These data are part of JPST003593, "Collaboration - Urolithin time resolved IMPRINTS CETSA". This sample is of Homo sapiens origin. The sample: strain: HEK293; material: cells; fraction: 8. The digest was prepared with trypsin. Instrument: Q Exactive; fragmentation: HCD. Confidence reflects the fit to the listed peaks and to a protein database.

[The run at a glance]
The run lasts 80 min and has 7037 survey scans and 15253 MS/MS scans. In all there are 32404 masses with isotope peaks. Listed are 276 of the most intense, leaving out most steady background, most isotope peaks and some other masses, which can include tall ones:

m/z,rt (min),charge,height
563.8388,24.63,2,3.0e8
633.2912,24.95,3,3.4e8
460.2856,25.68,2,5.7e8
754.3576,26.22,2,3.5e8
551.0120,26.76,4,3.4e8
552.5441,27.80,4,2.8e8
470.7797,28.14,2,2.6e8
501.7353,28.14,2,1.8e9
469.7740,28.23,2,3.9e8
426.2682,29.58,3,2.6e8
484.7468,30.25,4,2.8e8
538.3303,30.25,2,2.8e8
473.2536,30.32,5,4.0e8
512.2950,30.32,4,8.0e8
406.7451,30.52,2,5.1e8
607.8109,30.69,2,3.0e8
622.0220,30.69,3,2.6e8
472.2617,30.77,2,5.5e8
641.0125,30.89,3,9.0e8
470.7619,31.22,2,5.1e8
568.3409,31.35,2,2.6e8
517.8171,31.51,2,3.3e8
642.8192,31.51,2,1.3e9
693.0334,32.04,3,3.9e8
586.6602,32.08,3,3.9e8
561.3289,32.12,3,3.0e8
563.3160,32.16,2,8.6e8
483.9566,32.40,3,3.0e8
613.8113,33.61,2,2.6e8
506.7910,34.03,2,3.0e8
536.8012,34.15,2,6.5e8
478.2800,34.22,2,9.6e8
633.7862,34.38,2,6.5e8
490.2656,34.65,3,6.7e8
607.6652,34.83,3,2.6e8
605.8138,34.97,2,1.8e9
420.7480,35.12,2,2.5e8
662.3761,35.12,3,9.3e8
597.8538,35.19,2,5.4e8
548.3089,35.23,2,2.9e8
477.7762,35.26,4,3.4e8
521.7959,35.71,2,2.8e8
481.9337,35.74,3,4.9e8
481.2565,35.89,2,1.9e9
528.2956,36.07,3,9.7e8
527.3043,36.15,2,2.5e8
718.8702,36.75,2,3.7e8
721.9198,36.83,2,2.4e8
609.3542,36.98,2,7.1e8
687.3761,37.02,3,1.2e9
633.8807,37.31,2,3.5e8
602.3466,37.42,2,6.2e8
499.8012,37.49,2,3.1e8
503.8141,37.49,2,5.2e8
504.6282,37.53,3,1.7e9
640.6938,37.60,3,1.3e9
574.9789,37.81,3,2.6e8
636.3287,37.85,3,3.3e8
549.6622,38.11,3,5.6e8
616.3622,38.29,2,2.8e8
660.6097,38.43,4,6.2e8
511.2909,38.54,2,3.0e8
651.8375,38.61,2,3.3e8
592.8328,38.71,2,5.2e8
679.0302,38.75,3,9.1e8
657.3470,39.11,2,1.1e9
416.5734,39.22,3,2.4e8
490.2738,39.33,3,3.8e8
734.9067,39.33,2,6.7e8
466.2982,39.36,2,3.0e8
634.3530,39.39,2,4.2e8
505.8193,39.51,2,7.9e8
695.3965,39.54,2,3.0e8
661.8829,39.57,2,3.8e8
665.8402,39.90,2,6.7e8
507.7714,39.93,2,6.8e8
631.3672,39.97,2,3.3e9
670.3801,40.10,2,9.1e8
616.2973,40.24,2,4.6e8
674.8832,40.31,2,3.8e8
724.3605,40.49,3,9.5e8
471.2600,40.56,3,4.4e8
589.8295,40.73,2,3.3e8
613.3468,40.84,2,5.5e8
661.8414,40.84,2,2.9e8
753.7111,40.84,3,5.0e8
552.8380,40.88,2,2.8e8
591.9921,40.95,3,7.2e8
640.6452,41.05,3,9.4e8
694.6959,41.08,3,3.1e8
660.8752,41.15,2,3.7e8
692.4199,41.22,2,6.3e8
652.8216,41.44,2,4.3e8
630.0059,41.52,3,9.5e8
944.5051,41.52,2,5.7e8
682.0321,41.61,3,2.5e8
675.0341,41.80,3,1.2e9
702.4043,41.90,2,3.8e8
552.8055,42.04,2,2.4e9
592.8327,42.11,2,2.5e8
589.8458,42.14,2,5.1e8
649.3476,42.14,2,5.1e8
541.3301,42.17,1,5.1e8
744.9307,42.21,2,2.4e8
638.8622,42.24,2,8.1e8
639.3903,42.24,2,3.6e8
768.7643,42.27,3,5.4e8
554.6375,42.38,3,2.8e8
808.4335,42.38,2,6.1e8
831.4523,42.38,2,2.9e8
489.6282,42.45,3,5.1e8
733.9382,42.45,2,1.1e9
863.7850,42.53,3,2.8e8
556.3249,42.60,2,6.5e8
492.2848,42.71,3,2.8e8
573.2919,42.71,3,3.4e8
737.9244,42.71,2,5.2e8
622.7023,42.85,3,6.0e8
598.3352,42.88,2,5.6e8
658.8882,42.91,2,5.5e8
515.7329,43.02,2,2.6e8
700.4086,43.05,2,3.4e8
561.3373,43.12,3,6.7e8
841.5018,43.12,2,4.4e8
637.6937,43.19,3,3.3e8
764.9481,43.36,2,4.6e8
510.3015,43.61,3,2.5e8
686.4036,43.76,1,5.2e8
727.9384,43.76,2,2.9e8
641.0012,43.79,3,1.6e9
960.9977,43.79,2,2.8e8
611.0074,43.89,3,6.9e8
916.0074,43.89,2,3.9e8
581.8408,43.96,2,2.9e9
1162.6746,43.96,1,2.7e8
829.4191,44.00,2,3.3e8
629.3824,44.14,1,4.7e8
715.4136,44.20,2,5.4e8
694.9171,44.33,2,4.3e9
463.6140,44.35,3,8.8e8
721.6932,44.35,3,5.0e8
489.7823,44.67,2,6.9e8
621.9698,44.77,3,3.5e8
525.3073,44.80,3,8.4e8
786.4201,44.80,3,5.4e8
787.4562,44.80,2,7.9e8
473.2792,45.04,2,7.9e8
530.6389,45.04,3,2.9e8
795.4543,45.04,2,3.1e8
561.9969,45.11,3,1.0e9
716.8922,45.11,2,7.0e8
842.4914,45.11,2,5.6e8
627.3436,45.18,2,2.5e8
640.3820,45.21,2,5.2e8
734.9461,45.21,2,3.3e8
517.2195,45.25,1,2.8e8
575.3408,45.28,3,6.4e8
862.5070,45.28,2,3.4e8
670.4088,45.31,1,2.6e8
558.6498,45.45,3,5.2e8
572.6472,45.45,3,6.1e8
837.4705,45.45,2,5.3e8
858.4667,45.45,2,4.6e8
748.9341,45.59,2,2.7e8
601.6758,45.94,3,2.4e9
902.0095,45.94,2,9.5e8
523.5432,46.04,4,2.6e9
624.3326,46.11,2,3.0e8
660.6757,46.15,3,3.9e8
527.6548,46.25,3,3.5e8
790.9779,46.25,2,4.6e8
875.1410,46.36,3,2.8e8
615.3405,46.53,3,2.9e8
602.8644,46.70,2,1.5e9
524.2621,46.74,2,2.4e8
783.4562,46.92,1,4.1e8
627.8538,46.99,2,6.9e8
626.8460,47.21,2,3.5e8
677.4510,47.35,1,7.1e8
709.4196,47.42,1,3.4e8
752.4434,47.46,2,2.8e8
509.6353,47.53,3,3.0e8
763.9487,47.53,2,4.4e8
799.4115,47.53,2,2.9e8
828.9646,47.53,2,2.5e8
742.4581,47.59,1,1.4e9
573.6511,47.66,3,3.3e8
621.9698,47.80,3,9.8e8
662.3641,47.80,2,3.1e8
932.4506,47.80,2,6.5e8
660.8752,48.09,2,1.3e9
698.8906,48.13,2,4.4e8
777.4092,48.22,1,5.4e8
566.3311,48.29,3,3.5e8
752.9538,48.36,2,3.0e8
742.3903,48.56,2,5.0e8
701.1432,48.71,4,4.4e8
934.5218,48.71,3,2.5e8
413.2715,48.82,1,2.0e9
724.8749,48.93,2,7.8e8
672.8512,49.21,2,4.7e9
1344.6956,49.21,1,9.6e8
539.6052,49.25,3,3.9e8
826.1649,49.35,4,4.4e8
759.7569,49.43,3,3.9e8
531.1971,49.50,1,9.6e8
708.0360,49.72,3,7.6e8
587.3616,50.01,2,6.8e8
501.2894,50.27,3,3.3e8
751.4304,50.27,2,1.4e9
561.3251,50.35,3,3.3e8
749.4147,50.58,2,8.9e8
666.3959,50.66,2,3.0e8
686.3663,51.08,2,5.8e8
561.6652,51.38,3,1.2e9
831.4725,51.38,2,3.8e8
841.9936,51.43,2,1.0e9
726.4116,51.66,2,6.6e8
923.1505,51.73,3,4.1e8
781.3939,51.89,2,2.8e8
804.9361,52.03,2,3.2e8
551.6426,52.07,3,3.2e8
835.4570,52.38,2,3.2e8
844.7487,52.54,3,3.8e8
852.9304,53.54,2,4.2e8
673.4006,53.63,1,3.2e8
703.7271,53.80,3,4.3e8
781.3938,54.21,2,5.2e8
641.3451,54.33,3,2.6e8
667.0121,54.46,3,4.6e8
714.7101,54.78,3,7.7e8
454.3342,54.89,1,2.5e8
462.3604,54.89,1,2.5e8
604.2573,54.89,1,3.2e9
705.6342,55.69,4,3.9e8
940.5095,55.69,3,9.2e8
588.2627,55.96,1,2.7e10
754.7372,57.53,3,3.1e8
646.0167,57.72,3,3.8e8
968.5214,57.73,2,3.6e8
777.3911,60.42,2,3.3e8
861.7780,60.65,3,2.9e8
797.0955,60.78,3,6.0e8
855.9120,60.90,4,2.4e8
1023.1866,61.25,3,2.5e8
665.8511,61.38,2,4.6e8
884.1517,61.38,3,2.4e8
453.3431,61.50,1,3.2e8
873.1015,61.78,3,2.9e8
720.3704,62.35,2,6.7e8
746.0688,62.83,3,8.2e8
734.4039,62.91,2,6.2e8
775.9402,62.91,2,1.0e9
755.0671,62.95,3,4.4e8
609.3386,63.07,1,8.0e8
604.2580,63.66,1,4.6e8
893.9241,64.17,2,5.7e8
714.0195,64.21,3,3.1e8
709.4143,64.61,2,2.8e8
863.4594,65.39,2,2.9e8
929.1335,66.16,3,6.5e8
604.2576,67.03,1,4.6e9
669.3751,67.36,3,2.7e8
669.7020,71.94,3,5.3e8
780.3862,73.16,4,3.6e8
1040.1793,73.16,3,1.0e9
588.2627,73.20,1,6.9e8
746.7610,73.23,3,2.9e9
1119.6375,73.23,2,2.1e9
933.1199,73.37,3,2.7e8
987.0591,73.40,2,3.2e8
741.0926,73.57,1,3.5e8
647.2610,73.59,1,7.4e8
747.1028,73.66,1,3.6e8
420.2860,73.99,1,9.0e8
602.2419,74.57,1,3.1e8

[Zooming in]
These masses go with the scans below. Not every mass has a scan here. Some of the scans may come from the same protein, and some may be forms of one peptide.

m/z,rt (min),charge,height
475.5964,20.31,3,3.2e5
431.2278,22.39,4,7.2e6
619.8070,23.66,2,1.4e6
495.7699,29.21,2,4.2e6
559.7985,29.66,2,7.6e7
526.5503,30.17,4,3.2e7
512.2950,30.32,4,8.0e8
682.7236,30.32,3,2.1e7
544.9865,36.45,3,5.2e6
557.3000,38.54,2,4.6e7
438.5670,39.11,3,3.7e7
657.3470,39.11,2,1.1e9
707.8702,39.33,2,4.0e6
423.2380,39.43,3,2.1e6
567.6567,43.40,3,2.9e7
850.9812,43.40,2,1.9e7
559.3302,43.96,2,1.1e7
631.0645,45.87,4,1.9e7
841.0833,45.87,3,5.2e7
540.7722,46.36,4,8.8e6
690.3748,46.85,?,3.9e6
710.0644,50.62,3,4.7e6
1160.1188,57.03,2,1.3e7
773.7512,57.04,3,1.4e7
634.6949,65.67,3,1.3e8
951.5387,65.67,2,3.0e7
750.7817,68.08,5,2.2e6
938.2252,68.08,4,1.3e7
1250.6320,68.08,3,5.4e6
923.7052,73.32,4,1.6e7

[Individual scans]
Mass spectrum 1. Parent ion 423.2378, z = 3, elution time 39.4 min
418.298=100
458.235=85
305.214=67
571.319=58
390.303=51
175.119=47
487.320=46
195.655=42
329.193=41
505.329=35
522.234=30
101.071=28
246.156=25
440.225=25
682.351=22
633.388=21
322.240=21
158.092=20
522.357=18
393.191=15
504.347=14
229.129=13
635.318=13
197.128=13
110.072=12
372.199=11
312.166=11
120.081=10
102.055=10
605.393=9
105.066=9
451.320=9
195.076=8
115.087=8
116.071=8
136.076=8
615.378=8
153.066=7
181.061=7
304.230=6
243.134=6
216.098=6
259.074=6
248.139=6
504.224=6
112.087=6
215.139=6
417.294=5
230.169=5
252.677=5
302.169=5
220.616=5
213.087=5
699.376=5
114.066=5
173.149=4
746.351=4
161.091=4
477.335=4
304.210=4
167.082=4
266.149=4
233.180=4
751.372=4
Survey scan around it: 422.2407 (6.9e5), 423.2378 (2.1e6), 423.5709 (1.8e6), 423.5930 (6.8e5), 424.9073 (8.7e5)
Match: [TMTpro]-ISQLEM[Oxidation]AR
Confidence in the match: 99%
Could also be: none found
From: Moesin (MSN, P26038)
Annotated peaks: 101.071 = Q immonium, 102.055 = E immonium, 112.087 = R-NH3 immonium, 158.092 = y1-NH3, 175.119 = y1, 215.139 = int LE-CO, 216.098 = int SQ, 229.129 = y2-NH3, 243.134 = int LE, 246.156 = y2, 305.214 = cleaved tag, 329.193 = y3-CH4SO, 390.303 = a1, 393.191 = y3, 418.298 = b1, 458.235 = y4-CH4SO, 477.335 = a2, 487.320 = b2-H2O, 504.224 = y4-H2O, 505.329 = b2, 522.234 = y4, 571.319 = y5-CH4SO, 605.393 = a3, 615.378 = b3-H2O, 633.388 = b3, 635.318 = y5, 699.376 = y6-CH4SO, 746.351 = y6-NH3

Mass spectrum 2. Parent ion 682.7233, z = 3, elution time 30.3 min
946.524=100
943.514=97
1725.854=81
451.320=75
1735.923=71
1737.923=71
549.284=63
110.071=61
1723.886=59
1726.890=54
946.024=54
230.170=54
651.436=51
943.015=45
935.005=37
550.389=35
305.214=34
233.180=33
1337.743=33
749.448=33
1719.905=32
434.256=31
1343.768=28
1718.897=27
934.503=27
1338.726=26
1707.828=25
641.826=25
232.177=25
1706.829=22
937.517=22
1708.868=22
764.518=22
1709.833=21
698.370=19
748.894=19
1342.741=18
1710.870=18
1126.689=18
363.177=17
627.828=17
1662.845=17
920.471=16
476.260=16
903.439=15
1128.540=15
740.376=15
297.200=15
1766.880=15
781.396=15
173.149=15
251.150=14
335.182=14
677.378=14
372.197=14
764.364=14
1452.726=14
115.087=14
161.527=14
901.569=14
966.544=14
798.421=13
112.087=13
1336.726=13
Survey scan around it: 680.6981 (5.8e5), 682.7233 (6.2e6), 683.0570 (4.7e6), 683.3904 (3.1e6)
Match: [TMTpro]-EDSQRPGAHLTVK[TMTpro]
Confidence in the match: 99%
Could also be: none found
From: Heterogeneous nuclear ribonucleoprotein A1 (HNRNPA1, P09651) (or a close relative)
Annotated peaks: 110.071 = H immonium, 112.087 = R-NH3 immonium, 305.214 = cleaved tag, 363.177 = int PGAH, 372.197 = int SQR, 434.256 = b1, 451.320 = y1, 476.260 = int PGAHL, 549.284 = b2, 550.389 = y2, 641.826 = b9++, 651.436 = y3, 698.370 = b10++, 740.376 = b11-NH3++, 748.894 = b11++, 749.448 = y11++, 764.364 = b4, 764.518 = y4, 798.421 = b12++, 901.569 = y5, 903.439 = b5-NH3, 920.471 = b5, 1126.689 = y8

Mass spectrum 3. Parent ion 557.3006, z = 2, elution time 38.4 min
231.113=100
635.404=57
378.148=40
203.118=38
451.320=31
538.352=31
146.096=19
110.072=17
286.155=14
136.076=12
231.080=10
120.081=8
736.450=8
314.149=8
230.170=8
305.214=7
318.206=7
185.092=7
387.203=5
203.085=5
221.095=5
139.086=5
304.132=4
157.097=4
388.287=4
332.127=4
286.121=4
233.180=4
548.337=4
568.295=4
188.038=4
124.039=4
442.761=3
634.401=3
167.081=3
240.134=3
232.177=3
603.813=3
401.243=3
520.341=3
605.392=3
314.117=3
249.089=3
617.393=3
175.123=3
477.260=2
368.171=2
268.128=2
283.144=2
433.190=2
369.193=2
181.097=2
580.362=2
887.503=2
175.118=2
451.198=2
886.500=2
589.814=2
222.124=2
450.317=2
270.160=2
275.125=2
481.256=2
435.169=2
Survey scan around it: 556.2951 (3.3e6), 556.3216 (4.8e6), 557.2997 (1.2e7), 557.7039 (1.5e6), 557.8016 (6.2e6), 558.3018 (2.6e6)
Match: [Acetyl]-MGFGDLK[TMTpro]
Confidence in the match: 90%
Could also be: none found
From: Elongation factor 1-beta (EEF1B2, P24534)
Annotated peaks: 120.081 = F immonium, 203.085 = a2, 231.080 = b2, 305.214 = cleaved tag, 378.148 = b3, 435.169 = b4, 451.320 = y1, 736.450 = y4

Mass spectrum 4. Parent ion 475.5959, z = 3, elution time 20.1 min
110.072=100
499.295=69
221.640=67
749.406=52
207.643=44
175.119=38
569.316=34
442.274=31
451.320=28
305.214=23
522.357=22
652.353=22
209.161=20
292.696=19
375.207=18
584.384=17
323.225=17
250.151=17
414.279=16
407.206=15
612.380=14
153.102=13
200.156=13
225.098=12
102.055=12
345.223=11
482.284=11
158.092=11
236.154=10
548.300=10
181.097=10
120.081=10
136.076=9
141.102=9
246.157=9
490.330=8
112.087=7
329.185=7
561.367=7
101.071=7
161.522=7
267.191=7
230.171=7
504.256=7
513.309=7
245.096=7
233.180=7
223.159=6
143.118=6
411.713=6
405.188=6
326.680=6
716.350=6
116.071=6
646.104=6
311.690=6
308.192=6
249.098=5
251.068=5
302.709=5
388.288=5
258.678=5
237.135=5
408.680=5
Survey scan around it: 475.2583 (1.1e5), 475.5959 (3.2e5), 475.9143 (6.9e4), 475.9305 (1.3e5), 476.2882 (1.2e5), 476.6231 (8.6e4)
Match: [TMTpro]-HGIPM[Oxidation]SHVAR
Confidence in the match: 99%
Could also be: none found
From: Low molecular weight phosphotyrosine protein phosphatase (ACP1, P24666)
Annotated peaks: 110.072 = H immonium, 112.087 = R-NH3 immonium, 158.092 = y1-NH3, 175.119 = y1, 221.640 = b1++, 225.098 = int SH, 237.135 = int HV, 245.096 = int PM[Oxidation], 246.157 = y2, 250.151 = b2++, 305.214 = cleaved tag, 345.223 = y3, 375.207 = y7-CH4SO++, 407.206 = y7++, 414.279 = a1, 442.274 = b1, 482.284 = y4, 499.295 = b2, 569.316 = y5, 584.384 = a3, 612.380 = b3, 652.353 = y6-CH4SO, 716.350 = y6, 749.406 = y7-CH4SO

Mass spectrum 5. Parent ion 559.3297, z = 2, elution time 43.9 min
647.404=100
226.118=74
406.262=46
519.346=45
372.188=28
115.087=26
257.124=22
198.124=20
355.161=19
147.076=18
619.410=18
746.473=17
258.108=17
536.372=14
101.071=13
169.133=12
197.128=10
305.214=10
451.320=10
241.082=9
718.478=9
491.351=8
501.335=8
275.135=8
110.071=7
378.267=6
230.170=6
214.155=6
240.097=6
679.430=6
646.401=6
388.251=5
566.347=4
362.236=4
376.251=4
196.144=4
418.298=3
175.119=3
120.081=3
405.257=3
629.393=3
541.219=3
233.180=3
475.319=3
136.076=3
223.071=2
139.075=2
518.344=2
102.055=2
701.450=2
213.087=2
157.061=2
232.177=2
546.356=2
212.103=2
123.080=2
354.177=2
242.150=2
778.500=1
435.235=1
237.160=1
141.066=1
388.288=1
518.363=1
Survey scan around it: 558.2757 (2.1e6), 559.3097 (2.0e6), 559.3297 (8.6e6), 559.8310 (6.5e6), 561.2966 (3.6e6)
Match: [TMTpro]-TIQVPQQ
Confidence in the match: 99%
Could also be: none found
From: Polymerase delta-interacting protein 3 (POLDIP3, Q9BY77)
Annotated peaks: 101.071 = Q immonium, 147.076 = y1, 169.133 = int VP-CO, 197.128 = int VP, 198.124 = int PQ-CO, 214.155 = int IQ-CO, 226.118 = int PQ, 242.150 = int IQ, 257.124 = y2-H2O, 258.108 = y2-NH3, 275.135 = y2, 305.214 = cleaved tag, 354.177 = y3-H2O, 355.161 = y3-NH3, 372.188 = y3, 378.267 = a1, 406.262 = b1, 491.351 = a2, 501.335 = b2-H2O, 519.346 = b2, 619.410 = a3, 629.393 = b3-H2O, 647.404 = b3, 718.478 = a4, 746.473 = b4

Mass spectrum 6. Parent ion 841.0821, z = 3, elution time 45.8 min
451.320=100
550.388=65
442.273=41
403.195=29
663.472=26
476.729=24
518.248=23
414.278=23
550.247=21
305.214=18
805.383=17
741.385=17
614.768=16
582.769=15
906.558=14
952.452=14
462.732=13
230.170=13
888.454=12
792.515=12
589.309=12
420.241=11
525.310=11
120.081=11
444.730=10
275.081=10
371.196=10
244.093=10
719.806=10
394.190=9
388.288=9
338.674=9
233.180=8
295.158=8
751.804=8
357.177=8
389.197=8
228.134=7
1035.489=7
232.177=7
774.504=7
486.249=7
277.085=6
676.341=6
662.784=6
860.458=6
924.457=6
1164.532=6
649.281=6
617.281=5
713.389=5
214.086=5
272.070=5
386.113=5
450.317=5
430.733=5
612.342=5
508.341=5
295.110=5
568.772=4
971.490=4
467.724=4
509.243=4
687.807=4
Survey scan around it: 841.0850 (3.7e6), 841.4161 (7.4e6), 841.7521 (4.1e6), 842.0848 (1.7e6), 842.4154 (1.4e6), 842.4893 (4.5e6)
Match: [TMTpro]-HM[Oxidation]SEFM[Oxidation]EC[Carbamidomethyl]NLNELVK[TMTpro]
Confidence in the match: 99%
Could also be: none found
From: Proteasome subunit alpha type-1 (PSMA1, P25786)
Annotated peaks: 120.081 = F immonium, 228.134 = int NL, 244.093 = int NE, 275.081 = int C[Carbamidomethyl]N, 277.085 = int M[Oxidation]E, 295.110 = int FM[Oxidation], 295.158 = b2++, 305.214 = cleaved tag, 338.674 = b3++, 357.177 = int LNE, 394.190 = b4-H2O++, 403.195 = b4++, 414.278 = a1, 442.273 = b1, 451.320 = y1, 467.724 = b5-H2O++, 476.729 = b5++, 525.310 = b2-CH4SO, 550.247 = b6++, 550.388 = y2, 589.309 = b2, 612.342 = b3-CH4SO, 614.768 = b7++, 663.472 = y3, 676.341 = b3, 741.385 = b4-CH4SO, 751.804 = b9++, 774.504 = y4-H2O, 792.515 = y4, 805.383 = b4, 888.454 = b5-CH4SO, 906.558 = y5, 924.457 = a5, 952.452 = b5, 1035.489 = b6-CH4SO, 1164.532 = b7-CH4SO

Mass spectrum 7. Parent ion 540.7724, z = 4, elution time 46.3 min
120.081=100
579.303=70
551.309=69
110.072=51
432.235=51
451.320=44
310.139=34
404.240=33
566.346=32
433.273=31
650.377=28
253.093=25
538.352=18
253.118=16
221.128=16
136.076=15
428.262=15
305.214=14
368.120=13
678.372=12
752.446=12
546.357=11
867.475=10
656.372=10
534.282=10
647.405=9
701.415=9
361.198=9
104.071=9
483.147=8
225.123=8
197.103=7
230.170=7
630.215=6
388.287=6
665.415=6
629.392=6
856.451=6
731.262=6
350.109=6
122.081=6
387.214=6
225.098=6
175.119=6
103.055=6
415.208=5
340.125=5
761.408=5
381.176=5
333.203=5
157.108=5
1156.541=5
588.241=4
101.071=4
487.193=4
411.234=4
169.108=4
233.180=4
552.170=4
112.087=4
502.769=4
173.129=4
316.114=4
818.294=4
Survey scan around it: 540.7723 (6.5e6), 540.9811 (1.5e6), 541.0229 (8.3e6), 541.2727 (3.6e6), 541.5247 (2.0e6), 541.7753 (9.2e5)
Match: RGFAFVTFDDHDSVDK[TMTpro]
Confidence in the match: 99%
Could also be: none found
From: Heterogeneous nuclear ribonucleoprotein A1 (HNRNPA1, P09651) (or a close relative)
Annotated peaks: 110.072 = H immonium, 112.087 = R-NH3 immonium, 120.081 = F immonium, 197.103 = b2-NH3, 225.098 = int DH-CO, 253.093 = int DH, 305.214 = cleaved tag, 333.203 = a3, 340.125 = int HDS, 361.198 = b3, 368.120 = int DDH, 404.240 = a4, 415.208 = b4-NH3, 432.235 = b4, 451.320 = y1, 483.147 = int DDHD, 502.769 = y6++, 551.309 = a5, 566.346 = y2, 579.303 = b5, 647.405 = y3-H2O, 650.377 = a6, 665.415 = y3, 678.372 = b6, 752.446 = y4, 761.408 = b7-H2O, 867.475 = y5, 1156.541 = b10

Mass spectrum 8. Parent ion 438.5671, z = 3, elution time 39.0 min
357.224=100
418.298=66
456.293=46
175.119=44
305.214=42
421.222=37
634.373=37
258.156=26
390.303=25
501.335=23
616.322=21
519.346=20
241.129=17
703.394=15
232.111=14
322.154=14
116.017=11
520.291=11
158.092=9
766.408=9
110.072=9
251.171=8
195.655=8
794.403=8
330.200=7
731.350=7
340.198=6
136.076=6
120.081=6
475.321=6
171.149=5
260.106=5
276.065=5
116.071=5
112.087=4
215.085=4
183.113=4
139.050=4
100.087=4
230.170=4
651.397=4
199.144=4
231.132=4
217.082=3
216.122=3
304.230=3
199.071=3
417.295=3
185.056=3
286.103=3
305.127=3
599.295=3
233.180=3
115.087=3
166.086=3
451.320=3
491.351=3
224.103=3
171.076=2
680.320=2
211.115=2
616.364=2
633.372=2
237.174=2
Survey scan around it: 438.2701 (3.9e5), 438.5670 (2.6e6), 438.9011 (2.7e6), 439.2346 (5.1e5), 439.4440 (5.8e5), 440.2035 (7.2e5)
Match: [TMTpro]-LTDC[Carbamidomethyl]VVM[Oxidation]R
Confidence in the match: 99%
Could also be: none found
From: Heterogeneous nuclear ribonucleoprotein A1 (HNRNPA1, P09651) (or a close relative)
Annotated peaks: 112.087 = R-NH3 immonium, 158.092 = y1-NH3, 175.119 = y1, 211.115 = y3++, 258.156 = y2-CH4SO, 305.127 = y2-NH3, 305.214 = cleaved tag, 322.154 = y2, 357.224 = y3-CH4SO, 390.303 = a1, 418.298 = b1, 421.222 = y3, 456.293 = y4-CH4SO, 491.351 = a2, 501.335 = b2-H2O, 519.346 = b2, 520.291 = y4, 616.322 = y5-CH4SO, 616.364 = b3-H2O, 634.373 = b3, 680.320 = y5, 731.350 = y6-CH4SO, 766.408 = a4, 794.403 = b4

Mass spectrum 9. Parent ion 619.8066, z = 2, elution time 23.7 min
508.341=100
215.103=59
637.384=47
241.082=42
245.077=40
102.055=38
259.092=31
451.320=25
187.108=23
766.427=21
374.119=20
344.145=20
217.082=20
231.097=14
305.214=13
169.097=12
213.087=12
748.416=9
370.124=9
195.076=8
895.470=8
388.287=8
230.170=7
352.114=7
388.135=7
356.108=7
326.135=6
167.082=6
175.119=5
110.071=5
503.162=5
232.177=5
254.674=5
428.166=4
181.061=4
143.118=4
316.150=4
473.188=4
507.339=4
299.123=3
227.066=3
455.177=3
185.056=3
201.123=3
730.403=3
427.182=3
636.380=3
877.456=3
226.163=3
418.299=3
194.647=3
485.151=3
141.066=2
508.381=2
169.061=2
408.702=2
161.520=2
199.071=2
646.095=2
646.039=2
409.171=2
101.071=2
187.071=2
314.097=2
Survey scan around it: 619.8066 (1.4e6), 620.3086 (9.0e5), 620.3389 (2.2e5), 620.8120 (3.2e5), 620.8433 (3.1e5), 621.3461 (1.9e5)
Match: VDEEEEGK[TMTpro]
Confidence in the match: 99%
Could also be: none found
From: Protein phosphatase 1 regulatory subunit 12A (PPP1R12A, O14974)
Annotated peaks: 102.055 = E immonium, 169.061 = int EG-H2O, 187.071 = int EG, 187.108 = a2, 215.103 = b2, 217.082 = int DE-CO, 227.066 = int DE-H2O, 231.097 = int EE-CO, 241.082 = int EE-H2O, 245.077 = int DE, 259.092 = int EE, 305.214 = cleaved tag, 316.150 = a3, 326.135 = b3-H2O, 344.145 = b3, 356.108 = int DEE-H2O, 370.124 = int EEE-H2O, 374.119 = int DEE, 388.135 = int EEE, 451.320 = y1, 455.177 = b4-H2O, 473.188 = b4, 503.162 = int DEEE, 508.341 = y2, 637.384 = y3, 748.416 = y4-H2O, 766.427 = y4, 877.456 = y5-H2O, 895.470 = y5

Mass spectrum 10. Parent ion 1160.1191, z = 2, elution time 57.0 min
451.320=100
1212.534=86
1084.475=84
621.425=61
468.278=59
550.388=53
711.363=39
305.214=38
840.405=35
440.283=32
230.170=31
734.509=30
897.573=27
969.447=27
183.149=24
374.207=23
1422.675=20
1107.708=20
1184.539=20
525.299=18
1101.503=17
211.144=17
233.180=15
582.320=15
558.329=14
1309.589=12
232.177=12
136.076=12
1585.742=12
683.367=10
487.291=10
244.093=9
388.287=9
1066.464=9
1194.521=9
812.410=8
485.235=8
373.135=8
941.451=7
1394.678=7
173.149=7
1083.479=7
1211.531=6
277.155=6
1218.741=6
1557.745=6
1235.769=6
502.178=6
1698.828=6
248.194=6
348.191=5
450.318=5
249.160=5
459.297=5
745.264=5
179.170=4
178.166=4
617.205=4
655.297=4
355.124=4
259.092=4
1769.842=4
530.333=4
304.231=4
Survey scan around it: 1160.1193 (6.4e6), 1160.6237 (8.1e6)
Match: [TMTpro]-YGGEEEDQPIYLAVK[TMTpro]
Confidence in the match: 99%
Could also be: none found
From: Neudesin (NENF, Q9UMX5)
Annotated peaks: 136.076 = Y immonium, 183.149 = int PI-CO, 211.144 = int PI, 244.093 = int DQ, 249.160 = int IY-CO, 259.092 = int EE, 277.155 = int IY, 305.214 = cleaved tag, 348.191 = int YLA, 355.124 = int EDQ-H2O, 373.135 = int EDQ, 374.207 = int PIY, 440.283 = a1, 451.320 = y1, 468.278 = b1, 487.291 = int PIYL, 502.178 = int EEDQ, 525.299 = b2, 550.388 = y2, 558.329 = int PIYLA, 582.320 = b3, 621.425 = y3, 683.367 = a4, 711.363 = b4, 734.509 = y4, 812.410 = a5, 840.405 = b5, 897.573 = y5, 941.451 = a6, 969.447 = b6, 1066.464 = b7-H2O, 1084.475 = b7, 1107.708 = y7, 1184.539 = a8, 1194.521 = b8-H2O, 1212.534 = b8, 1218.741 = y8-NH3, 1235.769 = y8, 1309.589 = b9, 1394.678 = a10, 1422.675 = b10, 1557.745 = a11, 1585.742 = b11, 1698.828 = b12, 1769.842 = b13

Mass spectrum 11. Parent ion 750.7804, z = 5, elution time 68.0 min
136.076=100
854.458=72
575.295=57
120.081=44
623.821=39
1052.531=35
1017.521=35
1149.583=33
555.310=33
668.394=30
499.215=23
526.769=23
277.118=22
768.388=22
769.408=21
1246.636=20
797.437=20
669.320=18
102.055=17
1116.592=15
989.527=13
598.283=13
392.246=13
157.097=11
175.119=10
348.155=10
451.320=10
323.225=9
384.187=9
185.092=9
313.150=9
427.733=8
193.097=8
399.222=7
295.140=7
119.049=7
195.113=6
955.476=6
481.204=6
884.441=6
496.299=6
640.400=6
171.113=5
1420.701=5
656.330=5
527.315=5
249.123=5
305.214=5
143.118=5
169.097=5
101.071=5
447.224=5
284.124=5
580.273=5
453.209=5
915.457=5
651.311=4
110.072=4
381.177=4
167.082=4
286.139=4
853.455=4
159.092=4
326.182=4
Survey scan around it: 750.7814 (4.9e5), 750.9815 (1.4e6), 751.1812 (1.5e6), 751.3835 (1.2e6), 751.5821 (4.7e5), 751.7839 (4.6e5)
Match: [TMTpro]-SYIEGYVPSQADVAVFEAVSSPPPADLC[Carbamidomethyl]HALR
Confidence in the match: 99%
Could also be: none found
From: Elongation factor 1-beta (EEF1B2, P24534)
Annotated peaks: 101.071 = Q immonium, 102.055 = E immonium, 110.072 = H immonium, 120.081 = F immonium, 136.076 = Y immonium, 143.118 = int VA-CO, 157.097 = int PS-CO, 167.082 = int PS-H2O, 169.097 = int PA, 171.113 = int VA, 175.119 = y1, 185.092 = int PS, 195.113 = int PP, 249.123 = int FE-CO, 277.118 = int FE, 284.124 = int PAD, 286.139 = int ADV, 295.140 = int PSQ-H2O, 305.214 = cleaved tag, 313.150 = int PSQ, 348.155 = int FEA, 381.177 = int PPAD, 384.187 = int PSQA, 392.246 = b1, 447.224 = int YVPS, 496.299 = y4, 499.215 = int PSQAD, 526.769 = y9++, 527.315 = a2, 555.310 = b2, 575.295 = y10++, 598.283 = int PSQADV, 623.821 = y11++, 640.400 = a3, 656.330 = y5, 668.394 = b3, 769.408 = y6, 797.437 = b4, 854.458 = b5, 884.441 = y7, 955.476 = y8, 989.527 = a6, 1017.521 = b6, 1052.531 = y9, 1116.592 = b7, 1149.583 = y10, 1246.636 = y11, 1420.701 = y13

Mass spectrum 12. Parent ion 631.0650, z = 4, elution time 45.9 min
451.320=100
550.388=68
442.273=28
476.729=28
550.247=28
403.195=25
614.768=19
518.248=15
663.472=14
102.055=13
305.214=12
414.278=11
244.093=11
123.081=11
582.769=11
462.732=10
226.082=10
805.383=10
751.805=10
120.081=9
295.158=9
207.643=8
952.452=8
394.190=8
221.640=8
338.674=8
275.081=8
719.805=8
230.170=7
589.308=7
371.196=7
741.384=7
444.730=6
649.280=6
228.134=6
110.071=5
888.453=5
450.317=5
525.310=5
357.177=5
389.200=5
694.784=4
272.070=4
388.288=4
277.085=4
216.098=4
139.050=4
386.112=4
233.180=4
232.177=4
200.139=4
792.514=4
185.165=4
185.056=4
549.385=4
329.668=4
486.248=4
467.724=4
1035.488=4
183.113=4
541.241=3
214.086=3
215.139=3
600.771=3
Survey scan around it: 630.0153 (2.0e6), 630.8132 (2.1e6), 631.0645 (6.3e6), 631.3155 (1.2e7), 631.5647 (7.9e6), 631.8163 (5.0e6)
Same neutral mass as scan 6, in a different charge state and at about the same time. Recurring here: that scan's b5++, b6++, b7++, b9++, y1, y2, y3 and y4.
Match: [TMTpro]-HM[Oxidation]SEFM[Oxidation]EC[Carbamidomethyl]NLNELVK[TMTpro]
Confidence in the match: 99%
Could also be: none found
From: Proteasome subunit alpha type-1 (PSMA1, P25786)
Annotated peaks: 102.055 = E immonium, 110.071 = H immonium, 120.081 = F immonium, 200.139 = int NL-CO, 216.098 = int NE-CO, 221.640 = b1++, 226.082 = int NE-H2O, 228.134 = int NL, 244.093 = int NE, 275.081 = int C[Carbamidomethyl]N, 277.085 = int M[Oxidation]E, 295.158 = b2++, 305.214 = cleaved tag, 329.668 = b3-H2O++, 338.674 = b3++, 357.177 = int LNE, 394.190 = b4-H2O++, 403.195 = b4++, 414.278 = a1, 442.273 = b1, 451.320 = y1, 467.724 = b5-H2O++, 476.729 = b5++, 525.310 = b2-CH4SO, 541.241 = b6-H2O++, 550.247 = b6++, 550.388 = y2, 589.308 = b2, 614.768 = b7++, 663.472 = y3, 694.784 = b8++, 741.384 = b4-CH4SO, 751.805 = b9++, 792.514 = y4, 805.383 = b4, 888.453 = b5-CH4SO, 952.452 = b5, 1035.488 = b6-CH4SO

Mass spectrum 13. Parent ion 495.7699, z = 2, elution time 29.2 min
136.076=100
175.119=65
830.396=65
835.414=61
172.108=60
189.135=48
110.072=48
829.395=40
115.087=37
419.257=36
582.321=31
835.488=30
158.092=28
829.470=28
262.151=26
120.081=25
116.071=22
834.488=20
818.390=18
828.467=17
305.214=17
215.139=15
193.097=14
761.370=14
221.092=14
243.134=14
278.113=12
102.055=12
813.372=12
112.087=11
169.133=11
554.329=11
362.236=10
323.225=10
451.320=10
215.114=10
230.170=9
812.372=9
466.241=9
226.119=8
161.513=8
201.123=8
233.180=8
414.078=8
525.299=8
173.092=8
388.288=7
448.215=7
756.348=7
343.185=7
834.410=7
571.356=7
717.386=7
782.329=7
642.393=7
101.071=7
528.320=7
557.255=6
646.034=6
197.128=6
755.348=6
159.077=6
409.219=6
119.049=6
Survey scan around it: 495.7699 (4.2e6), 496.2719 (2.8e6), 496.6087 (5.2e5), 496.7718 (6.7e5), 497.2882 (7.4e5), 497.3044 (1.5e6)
Match: no reliable match

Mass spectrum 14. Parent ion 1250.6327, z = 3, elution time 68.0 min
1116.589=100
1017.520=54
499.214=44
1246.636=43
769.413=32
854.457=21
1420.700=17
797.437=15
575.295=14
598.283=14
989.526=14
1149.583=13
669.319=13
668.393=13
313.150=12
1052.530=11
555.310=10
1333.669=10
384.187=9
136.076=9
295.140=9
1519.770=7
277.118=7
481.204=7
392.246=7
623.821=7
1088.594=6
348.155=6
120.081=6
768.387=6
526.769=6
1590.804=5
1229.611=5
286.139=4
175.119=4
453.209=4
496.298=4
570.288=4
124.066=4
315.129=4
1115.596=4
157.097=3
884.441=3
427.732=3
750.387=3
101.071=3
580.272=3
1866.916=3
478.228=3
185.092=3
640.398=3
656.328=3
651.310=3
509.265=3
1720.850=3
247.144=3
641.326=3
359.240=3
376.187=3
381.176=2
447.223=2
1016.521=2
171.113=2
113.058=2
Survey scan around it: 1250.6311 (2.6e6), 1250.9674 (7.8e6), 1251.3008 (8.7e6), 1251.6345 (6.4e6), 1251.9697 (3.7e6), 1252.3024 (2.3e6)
Same neutral mass as scan 11, at another charge and at about the same time. The peaks in common include that scan's y7, y9, y9++, y10, y10++, y11, y11++ and y13.
Match: [TMTpro]-SYIEGYVPSQADVAVFEAVSSPPPADLC[Carbamidomethyl]HALR
Confidence in the match: 99%
Could also be: none found
From: Elongation factor 1-beta (EEF1B2, P24534)
Annotated peaks: 101.071 = Q immonium, 120.081 = F immonium, 136.076 = Y immonium, 157.097 = int PS-CO, 171.113 = int VA, 175.119 = y1, 185.092 = int PS, 247.144 = int VF, 277.118 = int FE, 286.139 = int ADV, 295.140 = int PSQ-H2O, 313.150 = int PSQ, 315.129 = int QAD, 348.155 = int FEA, 359.240 = y3, 376.187 = int VFE, 381.176 = int PPAD, 384.187 = int PSQA, 392.246 = b1, 447.223 = int YVPS, 478.228 = int PPPAD, 496.298 = y4, 499.214 = int PSQAD, 526.769 = y9++, 555.310 = b2, 575.295 = y10++, 598.283 = int PSQADV, 623.821 = y11++, 640.398 = a3, 656.328 = y5, 668.393 = b3, 769.413 = y6, 797.437 = b4, 854.457 = b5, 884.441 = y7, 989.526 = a6, 1017.520 = b6, 1052.530 = y9, 1088.594 = a7, 1116.589 = b7, 1149.583 = y10, 1229.611 = y11-NH3, 1246.636 = y11, 1333.669 = y12, 1420.700 = y13, 1519.770 = y14, 1590.804 = y15, 1866.916 = y17

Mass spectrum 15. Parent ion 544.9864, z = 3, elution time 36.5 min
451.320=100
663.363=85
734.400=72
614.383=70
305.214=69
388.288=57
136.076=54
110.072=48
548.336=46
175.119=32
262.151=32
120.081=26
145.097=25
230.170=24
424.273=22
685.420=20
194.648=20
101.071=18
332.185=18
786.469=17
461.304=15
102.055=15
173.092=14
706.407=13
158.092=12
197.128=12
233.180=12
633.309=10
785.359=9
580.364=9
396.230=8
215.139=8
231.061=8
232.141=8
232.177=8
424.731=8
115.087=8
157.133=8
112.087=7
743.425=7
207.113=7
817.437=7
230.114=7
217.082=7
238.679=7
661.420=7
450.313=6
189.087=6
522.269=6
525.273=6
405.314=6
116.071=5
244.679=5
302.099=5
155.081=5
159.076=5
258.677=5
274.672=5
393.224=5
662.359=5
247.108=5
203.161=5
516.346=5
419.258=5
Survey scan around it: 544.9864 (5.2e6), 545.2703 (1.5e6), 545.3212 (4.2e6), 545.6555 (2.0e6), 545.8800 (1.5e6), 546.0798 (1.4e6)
Match: K[TMTpro]DDAITAYK[TMTpro]
Confidence in the match: 95%
Could also be: none found
From: Polymerase delta-interacting protein 3 (POLDIP3, Q9BY77)
Annotated peaks: 136.076 = Y immonium, 145.097 = int TA-CO, 155.081 = int TA-H2O, 173.092 = int TA, 197.128 = int IT-H2O, 215.139 = int IT, 231.061 = int DD, 274.672 = b2++, 302.099 = int DDA, 305.214 = cleaved tag, 332.185 = b3++, 405.314 = a1, 451.320 = y1, 548.336 = b2, 614.383 = y2, 663.363 = b3, 685.420 = y3, 706.407 = a4, 734.400 = b4, 786.469 = y4

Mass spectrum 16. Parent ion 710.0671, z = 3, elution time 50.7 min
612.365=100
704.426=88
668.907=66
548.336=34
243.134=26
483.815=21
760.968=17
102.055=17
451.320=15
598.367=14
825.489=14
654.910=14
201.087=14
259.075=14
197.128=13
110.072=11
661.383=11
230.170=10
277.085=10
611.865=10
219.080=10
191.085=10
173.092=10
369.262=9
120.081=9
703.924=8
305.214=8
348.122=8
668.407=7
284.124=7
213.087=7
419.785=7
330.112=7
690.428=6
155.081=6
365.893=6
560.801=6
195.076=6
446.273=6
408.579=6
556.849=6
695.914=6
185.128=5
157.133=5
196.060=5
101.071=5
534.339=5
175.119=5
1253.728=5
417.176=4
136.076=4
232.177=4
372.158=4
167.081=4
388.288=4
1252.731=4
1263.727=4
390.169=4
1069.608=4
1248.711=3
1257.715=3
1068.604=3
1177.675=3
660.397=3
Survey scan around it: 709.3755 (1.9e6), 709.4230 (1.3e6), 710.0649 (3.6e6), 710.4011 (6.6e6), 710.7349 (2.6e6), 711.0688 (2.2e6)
Match: [TMTpro]-K[TMTpro]TQEQLALEM[Oxidation]AEL
Confidence in the match: 99%
Could also be: none found
From: Moesin (MSN, P26038)
Annotated peaks: 101.071 = Q immonium, 102.055 = E immonium, 157.133 = int LA-CO, 173.092 = int AE-CO, 185.128 = int LA, 191.085 = int M[Oxidation]A-CO, 201.087 = int AE, 219.080 = int M[Oxidation]A, 243.134 = y2-H2O, 259.075 = int EM[Oxidation]-H2O, 277.085 = int EM[Oxidation], 305.214 = cleaved tag, 330.112 = int EM[Oxidation]A-H2O, 348.122 = int EM[Oxidation]A, 369.262 = b1++, 372.158 = int LEM[Oxidation]-H2O, 390.169 = int LEM[Oxidation], 419.785 = b2++, 483.815 = b3++, 548.336 = b4++, 612.365 = b5++, 660.397 = b6-NH3++, 668.907 = b6++, 695.914 = b7-NH3++, 704.426 = b7++, 760.968 = b8++, 825.489 = b9++

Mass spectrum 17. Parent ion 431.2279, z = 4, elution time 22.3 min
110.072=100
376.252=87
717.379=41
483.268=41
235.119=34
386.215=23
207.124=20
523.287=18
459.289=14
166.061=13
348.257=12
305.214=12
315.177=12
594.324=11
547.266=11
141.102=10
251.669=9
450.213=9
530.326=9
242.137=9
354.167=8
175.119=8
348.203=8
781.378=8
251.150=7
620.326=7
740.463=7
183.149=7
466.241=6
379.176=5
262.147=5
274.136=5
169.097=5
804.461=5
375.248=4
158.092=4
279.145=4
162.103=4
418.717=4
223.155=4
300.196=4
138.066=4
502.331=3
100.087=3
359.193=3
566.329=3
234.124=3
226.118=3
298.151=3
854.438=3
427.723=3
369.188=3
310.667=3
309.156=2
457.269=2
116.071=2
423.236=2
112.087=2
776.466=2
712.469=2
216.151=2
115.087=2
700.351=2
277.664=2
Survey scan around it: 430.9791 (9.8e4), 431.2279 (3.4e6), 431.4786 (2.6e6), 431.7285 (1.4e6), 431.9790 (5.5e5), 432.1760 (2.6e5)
Match: [TMTpro]-AM[Oxidation]APLHPHPAGM[Oxidation]R
Confidence in the match: 99%
Could also be: none found
From: Polymerase delta-interacting protein 3 (POLDIP3, Q9BY77)
Annotated peaks: 110.072 = H immonium, 112.087 = R-NH3 immonium, 141.102 = int AP-CO, 158.092 = y1-NH3, 169.097 = int AP, 175.119 = y1, 207.124 = int HP-CO, 223.155 = int LH-CO, 226.118 = int PAG, 235.119 = int HP, 242.137 = y5-CH4SO++, 251.150 = int LH, 274.136 = y5++, 305.214 = cleaved tag, 315.177 = y3-CH4SO, 348.203 = int PLH, 348.257 = a1, 376.252 = b1, 379.176 = y3, 386.215 = y4-CH4SO, 450.213 = y4, 459.289 = b2-CH4SO, 483.268 = y5-CH4SO, 523.287 = b2, 530.326 = b3-CH4SO, 547.266 = y5, 566.329 = a3, 594.324 = b3, 620.326 = y6-CH4SO, 717.379 = y7-CH4SO, 740.463 = b5-CH4SO, 776.466 = a5, 781.378 = y7, 804.461 = b5, 854.438 = y8-CH4SO

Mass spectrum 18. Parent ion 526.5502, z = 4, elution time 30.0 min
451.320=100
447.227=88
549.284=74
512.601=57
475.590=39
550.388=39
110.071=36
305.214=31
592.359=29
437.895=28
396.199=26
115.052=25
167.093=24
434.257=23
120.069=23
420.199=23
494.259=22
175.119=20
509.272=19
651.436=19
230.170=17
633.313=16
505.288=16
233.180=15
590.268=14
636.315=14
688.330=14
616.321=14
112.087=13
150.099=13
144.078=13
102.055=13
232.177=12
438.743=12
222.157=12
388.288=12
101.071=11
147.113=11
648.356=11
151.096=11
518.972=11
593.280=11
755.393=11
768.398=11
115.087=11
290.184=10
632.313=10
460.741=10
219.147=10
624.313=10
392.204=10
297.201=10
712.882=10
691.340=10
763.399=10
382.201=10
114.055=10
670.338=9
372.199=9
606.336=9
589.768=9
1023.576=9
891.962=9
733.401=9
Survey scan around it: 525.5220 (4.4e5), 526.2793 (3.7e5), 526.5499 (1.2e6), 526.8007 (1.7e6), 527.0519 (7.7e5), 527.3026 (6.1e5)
Against scan 2, the neutral mass is about 57.02 Da heavier. Recurring here: that scan's b1, b2, y1, y2 and y3. Shifted by that mass, divided by the ion's charge: scan 2's b9++ to 670.338.
Match: [TMTpro]-EDSQRPGAH[Carbamidomethyl]LTVK[TMTpro]
Confidence in the match: 70%
Could also be: none found
From: Heterogeneous nuclear ribonucleoprotein A1 (HNRNPA1, P09651) (or a close relative), if the peptide is right
Annotated peaks: 101.071 = Q immonium, 102.055 = E immonium, 110.071 = H immonium, 112.087 = R-NH3 immonium, 305.214 = cleaved tag, 372.199 = int SQR, 420.199 = int PGAH[Carbamidomethyl], 434.257 = b1, 447.227 = b9+++, 451.320 = y1, 460.741 = b5++, 509.272 = b6++, 518.972 = y11+++, 549.284 = b2, 550.388 = y2, 592.359 = y8++, 636.315 = b3, 651.436 = y3, 670.338 = b9++, 768.398 = b11-H2O++

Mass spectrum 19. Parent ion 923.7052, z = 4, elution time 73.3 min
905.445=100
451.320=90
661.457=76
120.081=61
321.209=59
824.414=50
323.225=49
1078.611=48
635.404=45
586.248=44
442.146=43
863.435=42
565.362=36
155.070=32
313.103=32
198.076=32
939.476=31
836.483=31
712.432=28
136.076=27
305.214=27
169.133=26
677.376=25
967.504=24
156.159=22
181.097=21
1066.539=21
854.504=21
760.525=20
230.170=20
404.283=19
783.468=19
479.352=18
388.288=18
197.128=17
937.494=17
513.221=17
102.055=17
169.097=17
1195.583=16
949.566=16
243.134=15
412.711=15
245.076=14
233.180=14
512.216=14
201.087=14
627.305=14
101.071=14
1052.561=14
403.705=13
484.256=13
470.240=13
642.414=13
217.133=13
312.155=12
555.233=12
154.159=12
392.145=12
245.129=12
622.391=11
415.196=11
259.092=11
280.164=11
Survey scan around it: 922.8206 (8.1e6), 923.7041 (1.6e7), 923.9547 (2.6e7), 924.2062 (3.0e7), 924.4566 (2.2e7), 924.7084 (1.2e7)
Match: [TMTpro]-VGTDM[Oxidation]LEEQITAFEDYVQSM[Oxidation]DVAAFNK[TMTpro]
Confidence in the match: 90%
Could also be: none found
From: Elongation factor 1-beta (EEF1B2, P24534)
Annotated peaks: 101.071 = Q immonium, 102.055 = E immonium, 120.081 = F immonium, 136.076 = Y immonium, 305.214 = cleaved tag, 392.145 = int FED, 404.283 = b1, 451.320 = y1, 565.362 = y2, 677.376 = b4, 712.432 = y3, 783.468 = y4, 824.414 = b5, 854.504 = y5, 937.494 = b6, 1066.539 = b7, 1195.583 = b8

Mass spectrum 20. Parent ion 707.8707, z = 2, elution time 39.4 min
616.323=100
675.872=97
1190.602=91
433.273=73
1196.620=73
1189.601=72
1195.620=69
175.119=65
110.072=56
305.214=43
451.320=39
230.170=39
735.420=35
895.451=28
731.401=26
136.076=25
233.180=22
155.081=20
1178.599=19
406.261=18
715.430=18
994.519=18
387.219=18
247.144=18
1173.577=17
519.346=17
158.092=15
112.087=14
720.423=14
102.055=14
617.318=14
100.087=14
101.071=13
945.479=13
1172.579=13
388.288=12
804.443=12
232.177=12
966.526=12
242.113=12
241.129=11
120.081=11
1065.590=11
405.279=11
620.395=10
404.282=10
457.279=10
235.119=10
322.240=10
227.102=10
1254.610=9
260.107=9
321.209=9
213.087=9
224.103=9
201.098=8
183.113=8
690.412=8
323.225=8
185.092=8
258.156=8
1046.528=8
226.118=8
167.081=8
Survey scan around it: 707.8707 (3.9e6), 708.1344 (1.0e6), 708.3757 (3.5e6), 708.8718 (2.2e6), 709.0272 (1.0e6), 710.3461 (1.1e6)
Compared with scan 8, the neutral mass is about 101.05 Da heavier. Shared peaks include scan 8's y1. Moved by the same mass: that scan's b1 to 519.346 (b2 here), b2 to 620.395 (b3 here), b3 to 735.420 (b4 here), b4 to 895.451 (b5 here).
Match: [TMTpro]-TLTDC[Carbamidomethyl]VVM[Oxidation]R
Confidence in the match: 90%
Could also be: none found
From: Heterogeneous nuclear ribonucleoprotein A1 (HNRNPA1, P09651) (or a close relative)
Annotated peaks: 112.087 = R-NH3 immonium, 158.092 = y1-NH3, 175.119 = y1, 258.156 = y2-CH4SO, 305.214 = cleaved tag, 406.261 = b1, 519.346 = b2, 616.323 = y5-CH4SO, 620.395 = b3, 675.872 = precursor-CH4SO++, 735.420 = b4, 895.451 = b5, 945.479 = y8-CH4SO, 966.526 = a6, 994.519 = b6

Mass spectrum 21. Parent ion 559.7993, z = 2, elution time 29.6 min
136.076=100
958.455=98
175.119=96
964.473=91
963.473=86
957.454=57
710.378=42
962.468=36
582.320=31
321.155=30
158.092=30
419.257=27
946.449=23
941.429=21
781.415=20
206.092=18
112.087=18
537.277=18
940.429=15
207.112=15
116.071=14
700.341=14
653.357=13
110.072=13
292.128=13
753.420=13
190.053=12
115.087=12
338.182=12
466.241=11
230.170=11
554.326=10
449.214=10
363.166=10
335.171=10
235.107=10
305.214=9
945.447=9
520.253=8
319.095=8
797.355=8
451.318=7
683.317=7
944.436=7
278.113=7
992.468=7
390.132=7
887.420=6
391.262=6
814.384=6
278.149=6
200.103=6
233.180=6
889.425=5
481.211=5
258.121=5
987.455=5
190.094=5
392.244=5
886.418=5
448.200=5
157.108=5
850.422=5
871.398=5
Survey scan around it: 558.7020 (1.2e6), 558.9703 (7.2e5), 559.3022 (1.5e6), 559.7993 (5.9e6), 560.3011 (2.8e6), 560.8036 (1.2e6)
Match: [TMTpro]-NYAGAYR
Confidence in the match: 99%
Could also be: none found
From: Thiosulfate:glutathione sulfurtransferase (TSTD1, Q8NFU3)
Annotated peaks: 112.087 = R-NH3 immonium, 136.076 = Y immonium, 157.108 = y1-H2O, 158.092 = y1-NH3, 175.119 = y1, 200.103 = int AGA, 292.128 = int YAG, 305.214 = cleaved tag, 321.155 = y2-NH3, 338.182 = y2, 363.166 = int YAGA, 391.262 = a1, 419.257 = b1, 449.214 = y4-NH3, 466.241 = y4, 520.253 = y5-NH3, 537.277 = y5, 554.326 = a2, 582.320 = b2, 653.357 = b3, 683.317 = y6-NH3, 700.341 = y6, 710.378 = b4, 753.420 = a5, 781.415 = b5

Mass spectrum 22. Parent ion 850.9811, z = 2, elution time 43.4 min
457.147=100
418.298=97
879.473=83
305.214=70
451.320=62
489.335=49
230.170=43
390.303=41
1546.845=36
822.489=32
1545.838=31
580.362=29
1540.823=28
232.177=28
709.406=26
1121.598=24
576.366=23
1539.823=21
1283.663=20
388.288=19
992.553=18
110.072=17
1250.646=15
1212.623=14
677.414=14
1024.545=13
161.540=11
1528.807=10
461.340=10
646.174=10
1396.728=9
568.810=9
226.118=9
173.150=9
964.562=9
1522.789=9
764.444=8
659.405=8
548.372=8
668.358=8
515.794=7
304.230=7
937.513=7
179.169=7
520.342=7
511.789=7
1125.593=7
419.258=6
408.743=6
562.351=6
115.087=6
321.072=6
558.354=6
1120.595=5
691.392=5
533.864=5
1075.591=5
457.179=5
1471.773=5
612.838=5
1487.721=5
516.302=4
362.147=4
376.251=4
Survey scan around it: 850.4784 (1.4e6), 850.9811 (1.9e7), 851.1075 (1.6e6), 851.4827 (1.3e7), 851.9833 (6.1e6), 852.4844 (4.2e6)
Match: [TMTpro]-LASTSDIEEK[TMTpro]
Confidence in the match: 99%
Could also be: none found
From: Protein phosphatase 1 regulatory subunit 12A (PPP1R12A, O14974)
Annotated peaks: 305.214 = cleaved tag, 390.303 = a1, 418.298 = b1, 451.320 = y1, 461.340 = a2, 489.335 = b2, 548.372 = a3, 558.354 = b3-H2O, 562.351 = y2-H2O, 576.366 = b3, 580.362 = y2, 659.405 = b4-H2O, 677.414 = b4, 691.392 = y3-H2O, 709.406 = y3, 764.444 = b5, 822.489 = y4, 879.473 = b6, 937.513 = y5, 964.562 = a7, 992.553 = b7, 1024.545 = y6, 1121.598 = b8, 1125.593 = y7, 1212.623 = y8, 1250.646 = b9, 1283.663 = y9

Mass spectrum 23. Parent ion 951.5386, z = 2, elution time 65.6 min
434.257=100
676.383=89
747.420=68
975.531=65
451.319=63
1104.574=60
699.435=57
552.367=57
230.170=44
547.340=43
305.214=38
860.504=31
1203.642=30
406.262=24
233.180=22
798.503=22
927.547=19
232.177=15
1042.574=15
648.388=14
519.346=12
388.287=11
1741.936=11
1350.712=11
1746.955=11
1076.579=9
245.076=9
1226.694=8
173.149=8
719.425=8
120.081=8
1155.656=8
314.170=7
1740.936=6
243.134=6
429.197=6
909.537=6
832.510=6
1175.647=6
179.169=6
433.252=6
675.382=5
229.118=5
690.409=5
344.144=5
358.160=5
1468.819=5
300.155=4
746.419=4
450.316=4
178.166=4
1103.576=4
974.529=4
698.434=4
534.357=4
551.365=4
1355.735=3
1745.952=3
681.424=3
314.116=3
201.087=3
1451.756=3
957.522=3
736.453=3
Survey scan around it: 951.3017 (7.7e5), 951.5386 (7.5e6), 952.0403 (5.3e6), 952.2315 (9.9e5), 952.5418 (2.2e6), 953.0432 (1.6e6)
Match: [TMTpro]-ELEALDEVFTK[TMTpro]
Confidence in the match: 99%
Could also be: none found
From: Neudesin (NENF, Q9UMX5)
Annotated peaks: 120.081 = F immonium, 201.087 = int EA, 229.118 = int LD, 243.134 = int LE, 245.076 = int DE, 300.155 = int ALD, 305.214 = cleaved tag, 314.170 = int LEA, 344.144 = int DEV, 358.160 = int LDE, 406.262 = a1, 429.197 = int EALD, 434.257 = b1, 451.319 = y1, 519.346 = a2, 534.357 = y2-H2O, 547.340 = b2, 552.367 = y2, 648.388 = a3, 676.383 = b3, 681.424 = y3-H2O, 699.435 = y3, 719.425 = a4, 747.420 = b4, 798.503 = y4, 832.510 = a5, 860.504 = b5, 909.537 = y5-H2O, 927.547 = y5, 957.522 = b6-H2O, 975.531 = b6, 1042.574 = y6, 1076.579 = a7, 1104.574 = b7, 1155.656 = y7, 1175.647 = a8, 1203.642 = b8, 1226.694 = y8, 1350.712 = b9, 1355.735 = y9, 1451.756 = b10, 1468.819 = y10

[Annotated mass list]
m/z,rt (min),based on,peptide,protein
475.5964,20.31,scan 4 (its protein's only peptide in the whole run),[TMTpro]-HGIPM[Oxidation]SHVAR,ACP1 (rests on one peptide)
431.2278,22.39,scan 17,[TMTpro]-AM[Oxidation]APLHPHPAGM[Oxidation]R,POLDIP3
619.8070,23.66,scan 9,VDEEEEGK[TMTpro],PPP1R12A
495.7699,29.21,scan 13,unlabelled,-
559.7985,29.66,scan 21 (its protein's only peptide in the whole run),[TMTpro]-NYAGAYR,TSTD1 (rests on one peptide)
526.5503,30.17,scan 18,[TMTpro]-EDSQRPGAH[Carbamidomethyl]LTVK[TMTpro] (uncertain),"HNRNPA1 (or a close relative), if the peptide is right"
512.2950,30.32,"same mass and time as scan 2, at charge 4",[TMTpro]-EDSQRPGAHLTVK[TMTpro],HNRNPA1 (or a close relative)
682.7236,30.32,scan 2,[TMTpro]-EDSQRPGAHLTVK[TMTpro],HNRNPA1 (or a close relative)
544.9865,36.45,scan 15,K[TMTpro]DDAITAYK[TMTpro],POLDIP3
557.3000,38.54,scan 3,[Acetyl]-MGFGDLK[TMTpro],EEF1B2
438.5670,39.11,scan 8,[TMTpro]-LTDC[Carbamidomethyl]VVM[Oxidation]R,HNRNPA1 (or a close relative)
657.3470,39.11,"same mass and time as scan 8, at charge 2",[TMTpro]-LTDC[Carbamidomethyl]VVM[Oxidation]R,HNRNPA1 (or a close relative)
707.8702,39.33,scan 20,[TMTpro]-TLTDC[Carbamidomethyl]VVM[Oxidation]R,HNRNPA1 (or a close relative)
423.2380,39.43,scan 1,[TMTpro]-ISQLEM[Oxidation]AR,MSN
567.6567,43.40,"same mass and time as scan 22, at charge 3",[TMTpro]-LASTSDIEEK[TMTpro],PPP1R12A
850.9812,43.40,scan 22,[TMTpro]-LASTSDIEEK[TMTpro],PPP1R12A
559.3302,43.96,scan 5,[TMTpro]-TIQVPQQ,POLDIP3
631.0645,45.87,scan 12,[TMTpro]-HM[Oxidation]SEFM[Oxidation]EC[Carbamidomethyl]NLNELVK[TMTpro],PSMA1
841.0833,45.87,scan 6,[TMTpro]-HM[Oxidation]SEFM[Oxidation]EC[Carbamidomethyl]NLNELVK[TMTpro],PSMA1
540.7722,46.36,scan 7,RGFAFVTFDDHDSVDK[TMTpro],HNRNPA1 (or a close relative)
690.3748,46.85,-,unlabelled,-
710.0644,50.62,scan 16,[TMTpro]-K[TMTpro]TQEQLALEM[Oxidation]AEL,MSN
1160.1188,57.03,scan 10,[TMTpro]-YGGEEEDQPIYLAVK[TMTpro],NENF
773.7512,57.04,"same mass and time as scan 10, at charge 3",[TMTpro]-YGGEEEDQPIYLAVK[TMTpro],NENF
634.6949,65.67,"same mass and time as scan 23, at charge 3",[TMTpro]-ELEALDEVFTK[TMTpro],NENF
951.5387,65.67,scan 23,[TMTpro]-ELEALDEVFTK[TMTpro],NENF
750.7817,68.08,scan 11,[TMTpro]-SYIEGYVPSQADVAVFEAVSSPPPADLC[Carbamidomethyl]HALR,EEF1B2
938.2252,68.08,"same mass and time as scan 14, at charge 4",[TMTpro]-SYIEGYVPSQADVAVFEAVSSPPPADLC[Carbamidomethyl]HALR,EEF1B2
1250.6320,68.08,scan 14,[TMTpro]-SYIEGYVPSQADVAVFEAVSSPPPADLC[Carbamidomethyl]HALR,EEF1B2
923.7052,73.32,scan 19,[TMTpro]-VGTDM[Oxidation]LEEQITAFEDYVQSM[Oxidation]DVAAFNK[TMTpro],EEF1B2

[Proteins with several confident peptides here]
- Scans 1 and 16: 2 peptides of Moesin (MSN, P26038). These scans cover residues 412-424 and 428-435 of its 577 residues.
- Scans 2, 7, 8 and 20: 4 peptides of Heterogeneous nuclear ribonucleoprotein A1 (HNRNPA1, P09651). These scans cover residues 39-47, 93-105 and 146-161 of its 372 residues. Each could also come from a close relative. Scan 18 may belong here too.
- Scans 3, 11, 14 and 19: 3 peptides of Elongation factor 1-beta (EEF1B2, P24534). These scans cover residues 1-7, 23-54 and 198-224 of its 225 residues.
- Scans 5, 15 and 17: 3 peptides of Polymerase delta-interacting protein 3 (POLDIP3, Q9BY77). These scans cover residues 148-154, 156-168 and 324-332 of its 421 residues.
- Scans 9 and 22: 2 peptides of Protein phosphatase 1 regulatory subunit 12A (PPP1R12A, O14974). These scans cover residues 342-349 and 505-514 of its 1030 residues.
- Scans 10 and 23: 2 peptides of Neudesin (NENF, Q9UMX5). These scans cover residues 55-69 and 121-131 of its 172 residues.